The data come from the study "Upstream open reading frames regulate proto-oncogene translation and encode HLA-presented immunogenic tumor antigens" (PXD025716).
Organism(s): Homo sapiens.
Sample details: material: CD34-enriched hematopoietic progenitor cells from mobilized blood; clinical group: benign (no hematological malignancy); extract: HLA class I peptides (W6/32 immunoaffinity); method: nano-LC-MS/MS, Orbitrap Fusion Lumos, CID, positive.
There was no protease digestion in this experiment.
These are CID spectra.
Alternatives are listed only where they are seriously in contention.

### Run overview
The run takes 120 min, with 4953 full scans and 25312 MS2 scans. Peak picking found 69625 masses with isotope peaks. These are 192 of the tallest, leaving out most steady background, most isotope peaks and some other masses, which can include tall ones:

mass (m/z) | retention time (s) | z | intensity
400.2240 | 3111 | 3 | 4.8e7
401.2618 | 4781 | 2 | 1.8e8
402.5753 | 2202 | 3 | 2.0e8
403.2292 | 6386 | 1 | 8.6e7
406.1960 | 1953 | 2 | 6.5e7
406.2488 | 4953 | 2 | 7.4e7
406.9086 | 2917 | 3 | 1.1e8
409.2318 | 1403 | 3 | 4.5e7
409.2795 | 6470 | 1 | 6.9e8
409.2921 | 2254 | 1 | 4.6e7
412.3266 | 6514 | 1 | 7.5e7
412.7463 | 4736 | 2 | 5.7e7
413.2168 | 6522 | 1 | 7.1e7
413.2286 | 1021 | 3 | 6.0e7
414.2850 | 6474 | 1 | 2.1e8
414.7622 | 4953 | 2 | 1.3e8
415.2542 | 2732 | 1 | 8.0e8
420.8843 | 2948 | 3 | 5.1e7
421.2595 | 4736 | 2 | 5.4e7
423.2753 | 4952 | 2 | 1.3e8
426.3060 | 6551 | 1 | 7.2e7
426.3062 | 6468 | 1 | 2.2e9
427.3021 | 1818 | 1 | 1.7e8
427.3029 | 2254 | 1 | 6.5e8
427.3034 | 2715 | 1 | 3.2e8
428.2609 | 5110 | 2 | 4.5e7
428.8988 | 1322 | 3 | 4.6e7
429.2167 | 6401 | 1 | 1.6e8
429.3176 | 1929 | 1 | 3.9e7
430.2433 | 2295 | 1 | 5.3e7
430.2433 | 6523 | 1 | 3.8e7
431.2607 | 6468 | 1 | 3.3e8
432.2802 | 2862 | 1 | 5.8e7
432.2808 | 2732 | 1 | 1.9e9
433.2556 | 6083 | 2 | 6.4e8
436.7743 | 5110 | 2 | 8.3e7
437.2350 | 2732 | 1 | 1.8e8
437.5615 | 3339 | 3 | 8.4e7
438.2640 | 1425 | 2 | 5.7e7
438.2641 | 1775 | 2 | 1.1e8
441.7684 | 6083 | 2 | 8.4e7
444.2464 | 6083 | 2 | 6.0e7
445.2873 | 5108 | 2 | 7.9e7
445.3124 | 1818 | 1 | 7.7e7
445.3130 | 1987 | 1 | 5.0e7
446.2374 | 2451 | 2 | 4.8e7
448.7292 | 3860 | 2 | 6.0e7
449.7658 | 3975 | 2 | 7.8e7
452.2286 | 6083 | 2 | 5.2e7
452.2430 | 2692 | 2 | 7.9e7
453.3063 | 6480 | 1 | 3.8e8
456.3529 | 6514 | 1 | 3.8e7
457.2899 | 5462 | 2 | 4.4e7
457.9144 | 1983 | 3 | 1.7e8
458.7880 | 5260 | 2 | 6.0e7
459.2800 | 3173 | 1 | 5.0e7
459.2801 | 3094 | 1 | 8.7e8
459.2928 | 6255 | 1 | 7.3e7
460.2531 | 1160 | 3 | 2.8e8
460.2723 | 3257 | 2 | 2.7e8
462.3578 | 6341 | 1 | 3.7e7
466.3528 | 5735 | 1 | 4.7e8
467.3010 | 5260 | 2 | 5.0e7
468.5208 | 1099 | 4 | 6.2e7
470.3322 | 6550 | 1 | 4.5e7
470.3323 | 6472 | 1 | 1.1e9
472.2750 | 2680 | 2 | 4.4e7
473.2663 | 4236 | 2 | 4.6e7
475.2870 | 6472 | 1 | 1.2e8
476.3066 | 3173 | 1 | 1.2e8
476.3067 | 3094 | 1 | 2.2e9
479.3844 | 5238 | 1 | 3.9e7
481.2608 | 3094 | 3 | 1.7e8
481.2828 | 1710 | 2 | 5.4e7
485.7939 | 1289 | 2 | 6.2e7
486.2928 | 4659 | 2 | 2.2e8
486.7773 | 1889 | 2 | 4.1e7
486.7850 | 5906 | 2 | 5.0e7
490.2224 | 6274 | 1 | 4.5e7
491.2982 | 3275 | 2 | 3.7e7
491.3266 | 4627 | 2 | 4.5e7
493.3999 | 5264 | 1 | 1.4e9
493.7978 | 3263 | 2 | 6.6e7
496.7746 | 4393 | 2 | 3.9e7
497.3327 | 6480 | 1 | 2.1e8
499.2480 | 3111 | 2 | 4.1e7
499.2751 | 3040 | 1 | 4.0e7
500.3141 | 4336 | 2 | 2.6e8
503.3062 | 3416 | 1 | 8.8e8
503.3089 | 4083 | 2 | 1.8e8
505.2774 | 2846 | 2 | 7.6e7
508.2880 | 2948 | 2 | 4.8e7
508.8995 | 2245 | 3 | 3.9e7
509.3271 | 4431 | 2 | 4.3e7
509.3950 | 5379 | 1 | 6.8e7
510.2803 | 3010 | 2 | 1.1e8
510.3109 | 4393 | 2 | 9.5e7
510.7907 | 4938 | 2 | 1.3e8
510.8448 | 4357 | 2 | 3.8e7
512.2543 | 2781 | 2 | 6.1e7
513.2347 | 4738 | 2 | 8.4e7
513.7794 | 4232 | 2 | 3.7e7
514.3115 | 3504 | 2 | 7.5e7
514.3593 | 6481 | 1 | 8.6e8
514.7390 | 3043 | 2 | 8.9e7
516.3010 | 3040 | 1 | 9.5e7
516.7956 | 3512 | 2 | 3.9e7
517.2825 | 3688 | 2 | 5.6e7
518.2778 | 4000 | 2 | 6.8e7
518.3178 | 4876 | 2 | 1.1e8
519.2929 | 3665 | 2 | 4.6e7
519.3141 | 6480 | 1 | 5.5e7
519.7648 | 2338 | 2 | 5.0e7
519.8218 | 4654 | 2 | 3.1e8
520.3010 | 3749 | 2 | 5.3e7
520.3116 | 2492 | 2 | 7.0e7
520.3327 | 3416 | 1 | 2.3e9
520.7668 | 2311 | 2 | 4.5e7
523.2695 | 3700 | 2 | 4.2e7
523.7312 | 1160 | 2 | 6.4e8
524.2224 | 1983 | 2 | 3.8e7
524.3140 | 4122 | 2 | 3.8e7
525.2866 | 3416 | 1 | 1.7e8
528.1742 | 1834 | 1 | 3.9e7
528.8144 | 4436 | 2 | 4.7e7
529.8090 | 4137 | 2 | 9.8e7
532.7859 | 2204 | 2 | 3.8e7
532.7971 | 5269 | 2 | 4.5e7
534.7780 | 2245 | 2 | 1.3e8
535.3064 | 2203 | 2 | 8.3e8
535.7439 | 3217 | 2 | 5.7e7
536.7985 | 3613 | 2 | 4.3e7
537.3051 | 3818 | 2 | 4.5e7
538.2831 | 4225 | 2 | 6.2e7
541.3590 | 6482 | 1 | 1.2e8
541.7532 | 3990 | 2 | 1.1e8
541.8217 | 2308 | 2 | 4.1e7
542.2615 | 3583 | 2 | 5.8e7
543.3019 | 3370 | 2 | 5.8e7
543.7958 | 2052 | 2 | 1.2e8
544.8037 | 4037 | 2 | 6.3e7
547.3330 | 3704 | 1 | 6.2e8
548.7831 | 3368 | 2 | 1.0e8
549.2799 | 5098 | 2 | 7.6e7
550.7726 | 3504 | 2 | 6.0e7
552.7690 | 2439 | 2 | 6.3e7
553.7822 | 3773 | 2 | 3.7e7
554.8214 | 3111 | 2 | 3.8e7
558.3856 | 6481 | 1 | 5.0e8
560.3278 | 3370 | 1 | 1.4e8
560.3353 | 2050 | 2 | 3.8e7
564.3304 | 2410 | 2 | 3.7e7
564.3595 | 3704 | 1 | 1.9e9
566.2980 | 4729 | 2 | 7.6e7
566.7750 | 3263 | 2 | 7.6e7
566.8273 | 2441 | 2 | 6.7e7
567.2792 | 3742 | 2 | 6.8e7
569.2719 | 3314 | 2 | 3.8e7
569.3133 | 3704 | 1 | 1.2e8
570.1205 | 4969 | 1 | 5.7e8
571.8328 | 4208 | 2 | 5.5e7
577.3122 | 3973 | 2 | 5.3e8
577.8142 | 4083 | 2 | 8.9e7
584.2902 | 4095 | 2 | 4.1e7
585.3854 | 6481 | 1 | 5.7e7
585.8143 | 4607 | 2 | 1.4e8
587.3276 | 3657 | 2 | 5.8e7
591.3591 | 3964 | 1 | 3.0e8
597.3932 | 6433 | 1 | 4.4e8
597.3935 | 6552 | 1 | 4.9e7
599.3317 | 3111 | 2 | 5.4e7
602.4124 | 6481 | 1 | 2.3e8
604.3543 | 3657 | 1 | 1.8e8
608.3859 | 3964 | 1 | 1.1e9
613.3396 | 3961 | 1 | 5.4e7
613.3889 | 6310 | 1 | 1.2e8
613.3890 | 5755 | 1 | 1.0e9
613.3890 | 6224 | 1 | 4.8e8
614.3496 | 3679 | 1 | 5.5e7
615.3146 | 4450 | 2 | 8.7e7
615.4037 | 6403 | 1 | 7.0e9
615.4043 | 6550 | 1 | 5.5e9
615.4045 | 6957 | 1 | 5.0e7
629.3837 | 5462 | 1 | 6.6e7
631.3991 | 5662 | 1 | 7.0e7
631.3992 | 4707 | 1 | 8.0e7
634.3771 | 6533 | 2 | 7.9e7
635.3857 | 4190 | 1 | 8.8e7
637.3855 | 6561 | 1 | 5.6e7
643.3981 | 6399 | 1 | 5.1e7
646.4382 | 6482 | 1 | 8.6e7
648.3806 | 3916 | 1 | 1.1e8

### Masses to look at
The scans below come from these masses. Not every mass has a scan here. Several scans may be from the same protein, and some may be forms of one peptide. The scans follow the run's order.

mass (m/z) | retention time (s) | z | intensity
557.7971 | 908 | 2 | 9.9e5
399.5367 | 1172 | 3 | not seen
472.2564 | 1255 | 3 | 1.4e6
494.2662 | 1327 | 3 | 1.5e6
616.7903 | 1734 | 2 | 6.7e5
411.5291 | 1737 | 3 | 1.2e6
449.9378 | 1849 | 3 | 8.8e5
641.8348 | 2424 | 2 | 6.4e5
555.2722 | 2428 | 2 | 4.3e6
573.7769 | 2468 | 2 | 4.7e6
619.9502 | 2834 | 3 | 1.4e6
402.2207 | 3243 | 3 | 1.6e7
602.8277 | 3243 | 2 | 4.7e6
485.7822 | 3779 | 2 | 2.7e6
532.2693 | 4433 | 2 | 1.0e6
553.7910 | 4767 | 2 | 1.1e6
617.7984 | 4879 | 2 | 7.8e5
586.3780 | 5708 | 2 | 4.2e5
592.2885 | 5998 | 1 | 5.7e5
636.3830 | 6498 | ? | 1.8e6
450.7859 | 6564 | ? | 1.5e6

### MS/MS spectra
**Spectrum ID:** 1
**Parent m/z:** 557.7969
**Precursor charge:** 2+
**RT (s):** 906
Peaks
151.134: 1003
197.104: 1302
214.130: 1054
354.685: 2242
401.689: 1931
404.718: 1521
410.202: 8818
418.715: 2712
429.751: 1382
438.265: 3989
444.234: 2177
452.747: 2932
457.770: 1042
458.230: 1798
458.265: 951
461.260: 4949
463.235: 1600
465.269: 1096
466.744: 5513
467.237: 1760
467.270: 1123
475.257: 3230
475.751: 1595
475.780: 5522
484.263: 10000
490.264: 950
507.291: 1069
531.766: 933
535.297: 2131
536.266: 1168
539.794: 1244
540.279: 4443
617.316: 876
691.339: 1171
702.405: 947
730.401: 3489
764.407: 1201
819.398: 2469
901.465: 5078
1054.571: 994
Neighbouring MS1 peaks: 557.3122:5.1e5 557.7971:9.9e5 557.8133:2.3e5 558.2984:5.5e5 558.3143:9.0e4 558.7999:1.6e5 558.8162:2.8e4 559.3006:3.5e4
Best candidate: GRHRSNQLF (secure)
Source protein: Eukaryotic translation initiation factor 4 gamma 2 (EIF4G2, P78344)
Fragment ions: 410.202: b7-NH3++, 466.744: b8-NH3++, 901.465: y7+, 475.257: b8++, 418.715: b7++, 819.398: b7-NH3+, 354.685: b6++, 197.104: b2-NH3+, 764.407: y6+, 691.339: b6-NH3+, 507.291: b4+, 214.130: b2+, 490.264: b4-NH3+

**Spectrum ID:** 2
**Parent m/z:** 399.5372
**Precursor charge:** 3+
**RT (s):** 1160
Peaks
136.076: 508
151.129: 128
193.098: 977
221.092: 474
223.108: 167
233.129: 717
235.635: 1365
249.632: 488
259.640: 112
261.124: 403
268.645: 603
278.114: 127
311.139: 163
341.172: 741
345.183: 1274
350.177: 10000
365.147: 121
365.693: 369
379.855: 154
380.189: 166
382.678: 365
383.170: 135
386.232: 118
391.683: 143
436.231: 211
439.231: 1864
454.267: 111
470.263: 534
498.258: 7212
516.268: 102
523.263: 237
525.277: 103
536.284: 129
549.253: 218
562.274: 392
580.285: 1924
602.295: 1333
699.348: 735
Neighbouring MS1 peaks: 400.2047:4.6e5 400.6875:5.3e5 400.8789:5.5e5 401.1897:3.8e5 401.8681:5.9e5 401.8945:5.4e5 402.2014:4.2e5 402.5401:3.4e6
Best candidate: GRFHPYTRY (probable)
Source protein: Golgin-45 (BLZF1, Q9H2G9)
Fragment ions: 350.177: y5++, 498.258: b4+, 439.231: y3+, 602.295: y4+, 341.172: y5-H2O++, 699.348: y5+, 233.129: PY-CO internal, 470.263: a4+, 136.076: Imm-Y, 249.632: b4++, 261.124: PY internal

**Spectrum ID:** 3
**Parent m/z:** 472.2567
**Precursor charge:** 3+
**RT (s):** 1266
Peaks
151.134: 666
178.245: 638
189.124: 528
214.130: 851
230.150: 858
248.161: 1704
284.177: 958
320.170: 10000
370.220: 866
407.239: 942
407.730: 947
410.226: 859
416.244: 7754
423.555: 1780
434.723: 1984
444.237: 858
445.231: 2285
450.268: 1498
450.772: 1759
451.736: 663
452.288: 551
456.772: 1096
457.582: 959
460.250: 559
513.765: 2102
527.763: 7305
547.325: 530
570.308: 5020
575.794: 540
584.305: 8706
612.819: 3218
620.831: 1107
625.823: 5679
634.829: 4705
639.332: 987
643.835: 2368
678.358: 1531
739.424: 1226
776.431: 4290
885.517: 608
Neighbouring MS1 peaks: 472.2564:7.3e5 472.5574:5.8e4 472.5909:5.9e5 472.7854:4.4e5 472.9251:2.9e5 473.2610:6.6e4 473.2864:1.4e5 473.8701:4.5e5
Best candidate: RRNPDTQWITK (secure)
Source protein: Large ribosomal subunit protein eL15 (RPL15, P61313)
Fragment ions: 320.170: b5++, 584.305: b9++, 527.763: b8++, 625.823: b10-H2O++, 634.829: b10++, 776.431: y6+, 434.723: b7++, 248.161: y2+, 620.831: y10-H2O++, 639.332: b5+, 410.226: b3-NH3+, 230.150: y2-H2O+, 214.130: b3++, 575.794: b9-NH3++, 547.325: y4+

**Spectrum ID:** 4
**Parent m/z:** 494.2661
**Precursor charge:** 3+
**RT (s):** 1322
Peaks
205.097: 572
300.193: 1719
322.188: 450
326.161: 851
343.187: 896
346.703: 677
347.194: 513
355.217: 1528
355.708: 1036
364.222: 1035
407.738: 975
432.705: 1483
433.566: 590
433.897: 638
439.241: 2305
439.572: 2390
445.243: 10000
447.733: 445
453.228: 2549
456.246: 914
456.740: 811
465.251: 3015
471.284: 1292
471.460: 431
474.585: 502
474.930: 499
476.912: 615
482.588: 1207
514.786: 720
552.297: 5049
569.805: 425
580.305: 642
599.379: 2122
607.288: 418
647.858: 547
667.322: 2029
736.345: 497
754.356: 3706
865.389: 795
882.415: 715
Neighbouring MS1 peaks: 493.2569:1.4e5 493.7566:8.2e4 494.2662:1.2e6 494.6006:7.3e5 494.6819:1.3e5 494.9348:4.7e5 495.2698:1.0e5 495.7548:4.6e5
Best candidate: WRKKQSDVMRF (secure)
Source protein: Large ribosomal subunit protein eL15 (RPL15, P61313)
Fragment ions: 552.297: y4+, 754.356: y6+, 465.251: b7++, 453.228: y3+, 599.379: b4+, 667.322: y5+, 300.193: b4++, 355.217: b5-H2O++, 432.705: y7-H2O++, 471.284: b3+, 355.708: b5-NH3++, 364.222: b5++, 407.738: b6++, 456.246: b7-H2O++, 343.187: b2+, 326.161: b2-NH3+, 456.740: b7-NH3++, 865.389: y7-NH3+, 514.786: b8++, 882.415: y7+, 580.305: b9++, 647.858: y10++, 736.345: y6-H2O+, 322.188: y2+, 569.805: y9++

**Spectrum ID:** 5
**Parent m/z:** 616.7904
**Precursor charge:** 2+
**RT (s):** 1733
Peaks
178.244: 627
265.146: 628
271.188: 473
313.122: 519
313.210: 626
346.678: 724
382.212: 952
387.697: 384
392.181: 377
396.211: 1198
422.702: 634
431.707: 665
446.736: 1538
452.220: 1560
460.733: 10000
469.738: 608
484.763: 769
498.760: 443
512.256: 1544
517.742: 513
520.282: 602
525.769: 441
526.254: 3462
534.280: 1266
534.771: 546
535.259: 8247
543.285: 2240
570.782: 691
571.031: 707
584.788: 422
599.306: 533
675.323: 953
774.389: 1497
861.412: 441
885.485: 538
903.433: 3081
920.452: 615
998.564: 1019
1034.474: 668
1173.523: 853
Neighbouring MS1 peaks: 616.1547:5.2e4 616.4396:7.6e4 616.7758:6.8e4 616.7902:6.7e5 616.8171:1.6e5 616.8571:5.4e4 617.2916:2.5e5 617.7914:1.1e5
Best candidate: RRSEYVEMY (secure)
Source protein: Transcription factor NF-E2 45 kDa subunit (NFE2, Q16621)
Fragment ions: 460.733: b7++, 526.254: b8++, 903.433: b7-NH3+, 452.220: b7-NH3++, 512.256: b4-NH3+, 774.389: b6-NH3+, 396.211: b6++, 675.323: b5-NH3+, 346.678: b5++, 1034.474: b8-NH3+, 265.146: b4++, 313.210: b2+, 920.452: b7+, 313.122: y2+, 517.742: b8-NH3++, 387.697: b6-NH3++, 392.181: EYV internal

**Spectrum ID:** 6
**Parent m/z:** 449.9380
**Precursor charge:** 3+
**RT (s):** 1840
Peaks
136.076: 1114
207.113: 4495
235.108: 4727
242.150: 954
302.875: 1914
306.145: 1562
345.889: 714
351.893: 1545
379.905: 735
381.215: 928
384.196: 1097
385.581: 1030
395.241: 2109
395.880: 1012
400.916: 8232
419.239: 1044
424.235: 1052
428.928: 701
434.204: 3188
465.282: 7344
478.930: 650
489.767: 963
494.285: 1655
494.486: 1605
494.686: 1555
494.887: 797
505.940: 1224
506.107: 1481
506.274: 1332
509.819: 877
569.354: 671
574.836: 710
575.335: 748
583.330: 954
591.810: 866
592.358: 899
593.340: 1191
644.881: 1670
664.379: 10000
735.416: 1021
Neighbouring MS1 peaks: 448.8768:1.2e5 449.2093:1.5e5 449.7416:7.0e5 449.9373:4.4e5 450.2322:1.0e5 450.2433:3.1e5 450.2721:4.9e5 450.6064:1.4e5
Best candidate: RLPRVRKEFF (uncertain)
Source protein: Coronin-7 (CORO7, P57737), if the peptide is right
Fragment ions: 509.819: b8-NH3++

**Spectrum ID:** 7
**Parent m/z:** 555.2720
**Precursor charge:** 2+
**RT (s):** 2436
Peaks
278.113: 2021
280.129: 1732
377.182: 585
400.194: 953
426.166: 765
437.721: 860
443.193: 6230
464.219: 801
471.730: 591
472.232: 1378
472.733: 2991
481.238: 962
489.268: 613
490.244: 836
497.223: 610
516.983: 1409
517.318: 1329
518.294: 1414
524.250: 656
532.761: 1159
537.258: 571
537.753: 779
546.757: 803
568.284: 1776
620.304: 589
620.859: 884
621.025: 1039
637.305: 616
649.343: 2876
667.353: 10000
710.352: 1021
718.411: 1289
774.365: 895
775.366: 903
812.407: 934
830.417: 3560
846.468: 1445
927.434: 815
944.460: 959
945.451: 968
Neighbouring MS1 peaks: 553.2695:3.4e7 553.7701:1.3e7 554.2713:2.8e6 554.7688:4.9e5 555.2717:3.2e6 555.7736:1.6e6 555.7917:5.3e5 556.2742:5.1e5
Best candidate: ERNPAVYNF (secure)
Source protein: Unconventional myosin-Ig (MYO1G, B0I1T2)
Fragment ions: 667.353: b6+, 443.193: y3+, 830.417: b7+, 472.733: b8++, 649.343: b6-H2O+, 278.113: YN internal, 568.284: b5+, 280.129: y2+, 710.352: y6+, 944.460: b8+, 400.194: b3+, 812.407: b7-H2O+, 927.434: b8-NH3+, 546.757: precursor-NH3++, 464.219: b8-NH3++, 426.166: y3-NH3+, 524.250: y4-H2O+, 377.182: VYN internal

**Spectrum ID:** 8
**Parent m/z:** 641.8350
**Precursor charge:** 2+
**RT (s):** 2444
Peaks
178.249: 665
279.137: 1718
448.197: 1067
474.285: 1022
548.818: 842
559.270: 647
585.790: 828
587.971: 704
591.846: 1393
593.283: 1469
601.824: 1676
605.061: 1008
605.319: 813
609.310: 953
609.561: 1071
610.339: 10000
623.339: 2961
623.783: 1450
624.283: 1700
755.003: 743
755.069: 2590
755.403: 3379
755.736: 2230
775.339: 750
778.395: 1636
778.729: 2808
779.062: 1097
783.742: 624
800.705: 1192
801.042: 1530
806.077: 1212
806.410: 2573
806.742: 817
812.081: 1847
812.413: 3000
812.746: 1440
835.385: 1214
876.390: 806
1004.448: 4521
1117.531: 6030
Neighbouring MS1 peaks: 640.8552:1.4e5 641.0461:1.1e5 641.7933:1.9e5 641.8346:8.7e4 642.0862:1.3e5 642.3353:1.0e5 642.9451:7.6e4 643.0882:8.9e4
Best candidate: no confident match
Several fragments fit a peptide of similar m/z: FYHPETTQLM[Oxidation] (2+), giving 279.137: y2+, 448.197: b3+, 775.339: b6+, 835.385: y7+, 876.390: b7+, 1004.448: b8+, 1117.531: b9+

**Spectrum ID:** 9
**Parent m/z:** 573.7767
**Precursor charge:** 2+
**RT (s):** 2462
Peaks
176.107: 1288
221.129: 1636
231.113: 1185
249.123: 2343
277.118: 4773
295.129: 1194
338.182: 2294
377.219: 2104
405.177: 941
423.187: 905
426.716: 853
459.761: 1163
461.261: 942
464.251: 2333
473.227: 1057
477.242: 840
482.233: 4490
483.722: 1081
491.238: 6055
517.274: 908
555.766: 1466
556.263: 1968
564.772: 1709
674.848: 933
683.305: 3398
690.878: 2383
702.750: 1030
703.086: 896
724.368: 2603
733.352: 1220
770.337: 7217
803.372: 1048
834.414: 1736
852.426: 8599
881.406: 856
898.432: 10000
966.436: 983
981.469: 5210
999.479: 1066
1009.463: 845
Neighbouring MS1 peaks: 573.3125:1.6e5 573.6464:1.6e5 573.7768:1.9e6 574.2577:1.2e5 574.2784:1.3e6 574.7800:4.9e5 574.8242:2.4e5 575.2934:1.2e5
Best candidate: FTKSPYQEF (secure)
Source protein: Small ribosomal subunit protein uS5 (RPS2, P15880)
Fragment ions: 898.432: y7+, 852.426: b7+, 770.337: y6+, 491.238: b8++, 981.469: b8+, 277.118: y2-H2O+, 482.233: b8-H2O++, 683.305: y5+, 724.368: b6+, 249.123: b2+, 464.251: b4+, 377.219: b3+, 834.414: b7-H2O+, 564.772: precursor-H2O++, 221.129: a2+, 295.129: y2+, 231.113: b2-H2O+, 999.479: y8+, 405.177: y3-H2O+, 423.187: y3+, 881.406: y7-NH3+, 426.716: b7++

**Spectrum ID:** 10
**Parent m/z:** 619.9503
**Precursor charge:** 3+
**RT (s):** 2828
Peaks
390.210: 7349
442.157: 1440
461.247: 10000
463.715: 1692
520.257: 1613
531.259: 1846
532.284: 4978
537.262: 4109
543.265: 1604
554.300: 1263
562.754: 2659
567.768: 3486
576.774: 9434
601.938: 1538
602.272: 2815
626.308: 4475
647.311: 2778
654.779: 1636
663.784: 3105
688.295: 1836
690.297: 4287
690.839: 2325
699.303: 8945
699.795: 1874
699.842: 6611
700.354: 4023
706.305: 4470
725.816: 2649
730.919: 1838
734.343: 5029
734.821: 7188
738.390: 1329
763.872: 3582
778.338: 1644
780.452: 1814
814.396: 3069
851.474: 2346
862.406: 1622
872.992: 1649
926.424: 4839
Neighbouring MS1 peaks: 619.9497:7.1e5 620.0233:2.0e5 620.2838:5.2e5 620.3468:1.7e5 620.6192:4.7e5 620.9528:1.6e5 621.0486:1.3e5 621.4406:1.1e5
Best candidate: DDTQFVRFDSDAASQR (secure)
Source protein: HLA class I histocompatibility antigen, A alpha chain (HLA-A, P04439)
Fragment ions: 461.247: y4+, 576.774: y10++, 699.303: b12++, 390.210: y3+, 734.821: b13++, 699.842: y12++, 734.343: y7+, 532.284: y5+, 626.308: y11++, 706.305: b6+, 690.297: b12-H2O++, 763.872: y13++, 567.768: y10-H2O++, 663.784: b11++, 814.396: y14++, 647.311: y6+, 562.754: b9++, 725.816: b13-H2O++, 690.839: y12-H2O++, 688.295: b6-H2O+, 778.338: b14++, 654.779: b11-H2O++, 862.406: b7+, 543.265: y14+++, 442.157: b4-H2O+

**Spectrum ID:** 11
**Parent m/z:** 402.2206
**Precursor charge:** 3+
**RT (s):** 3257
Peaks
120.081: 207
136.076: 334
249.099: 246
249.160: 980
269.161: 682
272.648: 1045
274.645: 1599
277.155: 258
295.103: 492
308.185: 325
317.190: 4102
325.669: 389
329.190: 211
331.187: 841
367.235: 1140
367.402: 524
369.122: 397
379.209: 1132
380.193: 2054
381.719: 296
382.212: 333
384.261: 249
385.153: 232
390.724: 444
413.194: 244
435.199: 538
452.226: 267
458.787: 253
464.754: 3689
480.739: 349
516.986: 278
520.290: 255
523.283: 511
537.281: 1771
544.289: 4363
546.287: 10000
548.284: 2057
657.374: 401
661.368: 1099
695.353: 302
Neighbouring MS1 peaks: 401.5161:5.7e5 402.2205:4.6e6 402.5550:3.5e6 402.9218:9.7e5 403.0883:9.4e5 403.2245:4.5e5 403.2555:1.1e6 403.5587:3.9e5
Best candidate: LYRDIFQHL (secure)
Source protein: Transcription factor NF-E2 45 kDa subunit (NFE2, Q16621)
Fragment ions: 546.287: y8++, 544.289: y4+, 464.754: y7++, 548.284: b4+, 380.193: y3-NH3+, 537.281: b8++, 274.645: b4++, 379.209: y3-H2O+, 661.368: b5+, 272.648: y4++, 249.160: a2+, 331.187: b5++, 269.161: y2+, 435.199: YRD internal, 657.374: y5+, 136.076: Imm-Y, 277.155: b2+, 520.290: a4+, 413.194: FQH internal, 329.190: y5++, 120.081: Imm-F

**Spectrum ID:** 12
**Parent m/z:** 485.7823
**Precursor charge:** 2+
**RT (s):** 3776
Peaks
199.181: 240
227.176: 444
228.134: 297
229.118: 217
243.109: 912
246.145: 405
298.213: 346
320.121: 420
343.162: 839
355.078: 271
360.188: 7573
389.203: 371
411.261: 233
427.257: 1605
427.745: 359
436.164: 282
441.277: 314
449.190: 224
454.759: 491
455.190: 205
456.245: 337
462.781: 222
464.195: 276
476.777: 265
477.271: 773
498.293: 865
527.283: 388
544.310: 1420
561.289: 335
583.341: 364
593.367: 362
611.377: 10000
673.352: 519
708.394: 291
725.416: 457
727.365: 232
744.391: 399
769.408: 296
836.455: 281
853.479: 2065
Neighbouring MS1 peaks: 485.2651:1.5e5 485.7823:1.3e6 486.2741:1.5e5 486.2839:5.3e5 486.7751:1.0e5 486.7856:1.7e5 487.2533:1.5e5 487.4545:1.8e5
Best candidate: LLAEALNQV (secure)
Source protein: Protein kinase C delta type (PRKCD, Q05655)
Fragment ions: 611.377: b6+, 360.188: y3+, 853.479: b8+, 427.257: b4+, 544.310: y5+, 243.109: NQ internal, 498.293: b5+, 343.162: y3-NH3+, 477.271: precursor-NH3++, 673.352: y6+, 725.416: b7+, 227.176: b2+, 246.145: y2+, 744.391: y7+, 527.283: y5-NH3+, 593.367: b6-H2O+, 298.213: b3+, 456.245: y4-NH3+, 228.134: y2-H2O+, 708.394: b7-NH3+, 836.455: b8-NH3+, 476.777: precursor-H2O++, 199.181: a2+, 727.365: y7-NH3+, 229.118: y2-NH3+

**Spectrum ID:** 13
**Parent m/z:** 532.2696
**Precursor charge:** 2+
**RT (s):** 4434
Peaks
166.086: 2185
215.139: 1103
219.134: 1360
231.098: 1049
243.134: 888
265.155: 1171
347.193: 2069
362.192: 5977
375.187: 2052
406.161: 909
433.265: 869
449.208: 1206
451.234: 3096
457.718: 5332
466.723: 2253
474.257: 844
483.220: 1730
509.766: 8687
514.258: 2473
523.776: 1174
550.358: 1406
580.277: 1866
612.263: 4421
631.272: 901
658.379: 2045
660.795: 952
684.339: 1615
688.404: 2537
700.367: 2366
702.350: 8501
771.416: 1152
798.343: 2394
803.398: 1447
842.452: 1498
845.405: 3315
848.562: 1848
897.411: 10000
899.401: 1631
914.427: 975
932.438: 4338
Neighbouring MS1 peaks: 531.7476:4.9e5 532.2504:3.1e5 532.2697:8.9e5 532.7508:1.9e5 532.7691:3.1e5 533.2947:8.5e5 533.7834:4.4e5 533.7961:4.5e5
Best candidate: QEIMSITEL (probable)
Source protein: Transcription factor NF-E2 45 kDa subunit (NFE2, Q16621)
Fragment ions: 702.350: b6+, 362.192: y3+, 932.438: b8+, 684.339: b6-H2O+, 803.398: b7+, 914.427: b8-H2O+, 243.134: y2-H2O+
Further peaks fit a co-eluting peptide: AEGPQEWVF (2+), giving 166.086: y1+, 265.155: y2+, 451.234: y3+, 483.220: b5+, 580.277: y4+, 612.263: b6+, 798.343: b7+, 897.411: b8+

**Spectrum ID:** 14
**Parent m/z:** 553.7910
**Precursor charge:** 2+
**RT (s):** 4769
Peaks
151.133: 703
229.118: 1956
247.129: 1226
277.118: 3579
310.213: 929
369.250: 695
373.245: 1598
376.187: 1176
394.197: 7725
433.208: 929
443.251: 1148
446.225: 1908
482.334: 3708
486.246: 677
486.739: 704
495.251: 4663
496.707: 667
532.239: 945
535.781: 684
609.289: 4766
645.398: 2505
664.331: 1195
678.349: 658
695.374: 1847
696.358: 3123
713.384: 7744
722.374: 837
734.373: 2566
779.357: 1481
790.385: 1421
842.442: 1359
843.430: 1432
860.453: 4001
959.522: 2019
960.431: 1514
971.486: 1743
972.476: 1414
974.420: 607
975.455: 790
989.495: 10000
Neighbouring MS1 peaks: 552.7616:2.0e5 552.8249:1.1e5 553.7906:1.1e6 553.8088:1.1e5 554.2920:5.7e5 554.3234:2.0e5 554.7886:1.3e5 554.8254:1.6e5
Best candidate: LTIDNGVFEV (secure)
Source protein: Endoplasmic reticulum chaperone BiP (HSPA5, P11021)
Fragment ions: 989.495: b9+, 713.384: b7+, 394.197: y3+, 860.453: b8+, 277.118: FE internal, 696.358: b7-NH3+, 229.118: y2-H2O+, 695.374: b7-H2O+, 971.486: b9-H2O+, 779.357: y7+, 843.430: b8-NH3+, 972.476: b9-NH3+, 842.442: b8-H2O+, 247.129: y2+, 664.331: y6+, 376.187: y3-H2O+, 443.251: b4+, 310.213: b3-H2O+, 433.208: GVFE internal

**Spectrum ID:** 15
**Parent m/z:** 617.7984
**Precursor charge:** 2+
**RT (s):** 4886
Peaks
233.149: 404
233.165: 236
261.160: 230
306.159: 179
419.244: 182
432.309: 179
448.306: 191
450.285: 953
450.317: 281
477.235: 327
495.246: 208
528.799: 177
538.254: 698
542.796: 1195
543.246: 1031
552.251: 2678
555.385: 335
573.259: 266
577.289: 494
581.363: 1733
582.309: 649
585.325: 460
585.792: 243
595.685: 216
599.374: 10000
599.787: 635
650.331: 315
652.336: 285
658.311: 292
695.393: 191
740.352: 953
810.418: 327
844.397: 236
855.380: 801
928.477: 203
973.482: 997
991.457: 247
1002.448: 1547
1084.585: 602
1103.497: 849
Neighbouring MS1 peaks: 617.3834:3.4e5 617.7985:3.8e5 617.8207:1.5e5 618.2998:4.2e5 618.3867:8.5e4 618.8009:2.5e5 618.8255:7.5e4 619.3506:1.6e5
Best candidate: SRFWYDFTL (secure)
Source protein: UBAP1-MVB12-associated (UMA)-domain containing protein 1 (UMAD1, C9J7I0)
Fragment ions: 552.251: b8++, 1002.448: b7+, 543.246: b8-H2O++, 740.352: b5+, 1103.497: b8+, 855.380: b6+, 577.289: b4+, 233.149: y2+, 477.235: y4-H2O+, 658.311: y5+, 991.457: y7+, 844.397: y6+, 495.246: y4+

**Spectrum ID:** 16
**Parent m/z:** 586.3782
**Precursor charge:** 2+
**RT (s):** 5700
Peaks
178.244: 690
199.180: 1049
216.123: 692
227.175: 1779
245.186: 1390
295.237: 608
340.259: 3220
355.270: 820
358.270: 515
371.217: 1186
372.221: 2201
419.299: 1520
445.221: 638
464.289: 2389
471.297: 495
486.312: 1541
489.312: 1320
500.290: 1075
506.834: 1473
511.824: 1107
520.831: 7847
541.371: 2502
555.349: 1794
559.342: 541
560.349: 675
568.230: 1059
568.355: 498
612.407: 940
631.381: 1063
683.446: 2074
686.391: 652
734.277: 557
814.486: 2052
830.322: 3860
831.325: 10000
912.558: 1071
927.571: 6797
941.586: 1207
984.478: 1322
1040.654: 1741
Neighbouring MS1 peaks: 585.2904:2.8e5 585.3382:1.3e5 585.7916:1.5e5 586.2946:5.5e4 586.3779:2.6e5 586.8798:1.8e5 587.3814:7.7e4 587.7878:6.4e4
Best candidate: KLSLVAAMLLL (secure)
Source protein: Endoplasmic reticulum chaperone BiP (HSPA5, P11021)
Fragment ions: 520.831: b10++, 927.571: b9+, 340.259: y3-H2O+, 541.371: b5+, 464.289: b9++, 683.446: b7+, 814.486: b8+, 227.175: y2-H2O+, 1040.654: b10+, 245.186: y2+, 489.312: y4+, 511.824: b10-H2O++, 912.558: y9-H2O+, 631.381: y6+, 612.407: b6+, 560.349: y5+, 358.270: y3+, 471.297: y4-H2O+

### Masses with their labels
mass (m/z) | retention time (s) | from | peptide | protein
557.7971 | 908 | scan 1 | GRHRSNQLF | EIF4G2
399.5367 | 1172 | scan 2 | GRFHPYTRY | BLZF1
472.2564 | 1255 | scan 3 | RRNPDTQWITK | RPL15
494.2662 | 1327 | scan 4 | WRKKQSDVMRF | RPL15
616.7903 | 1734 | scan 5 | RRSEYVEMY | NFE2
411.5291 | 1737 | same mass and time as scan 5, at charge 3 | RRSEYVEMY | NFE2
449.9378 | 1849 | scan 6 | RLPRVRKEFF (uncertain) | CORO7, if the peptide is right
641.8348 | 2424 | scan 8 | unknown | -
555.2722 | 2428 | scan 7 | ERNPAVYNF | MYO1G
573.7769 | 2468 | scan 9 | FTKSPYQEF | RPS2
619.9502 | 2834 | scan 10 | DDTQFVRFDSDAASQR | HLA-A
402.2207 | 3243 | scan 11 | LYRDIFQHL | NFE2
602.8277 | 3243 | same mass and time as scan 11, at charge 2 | LYRDIFQHL | NFE2
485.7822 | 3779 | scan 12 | LLAEALNQV | PRKCD
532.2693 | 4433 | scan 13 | QEIMSITEL | NFE2
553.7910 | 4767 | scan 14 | LTIDNGVFEV | HSPA5
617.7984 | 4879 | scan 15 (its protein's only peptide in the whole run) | SRFWYDFTL | UMAD1 (rests on one peptide)
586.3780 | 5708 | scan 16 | KLSLVAAMLLL | HSPA5
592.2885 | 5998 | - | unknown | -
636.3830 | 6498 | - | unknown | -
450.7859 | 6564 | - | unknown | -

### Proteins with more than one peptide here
- Scans 3 and 4: 2 peptides of Large ribosomal subunit protein eL15 (RPL15, P61313). These scans cover residues 11-21 and 143-153 of its 204 residues.
- Scans 5, 11 and 13: 3 peptides of Transcription factor NF-E2 45 kDa subunit (NFE2, Q16621). These scans cover residues 29-37, 168-176 and 329-337 of its 373 residues.
- Scans 14 and 16: 2 peptides of Endoplasmic reticulum chaperone BiP (HSPA5, P11021). These scans cover residues 2-12 and 235-244 of its 654 residues.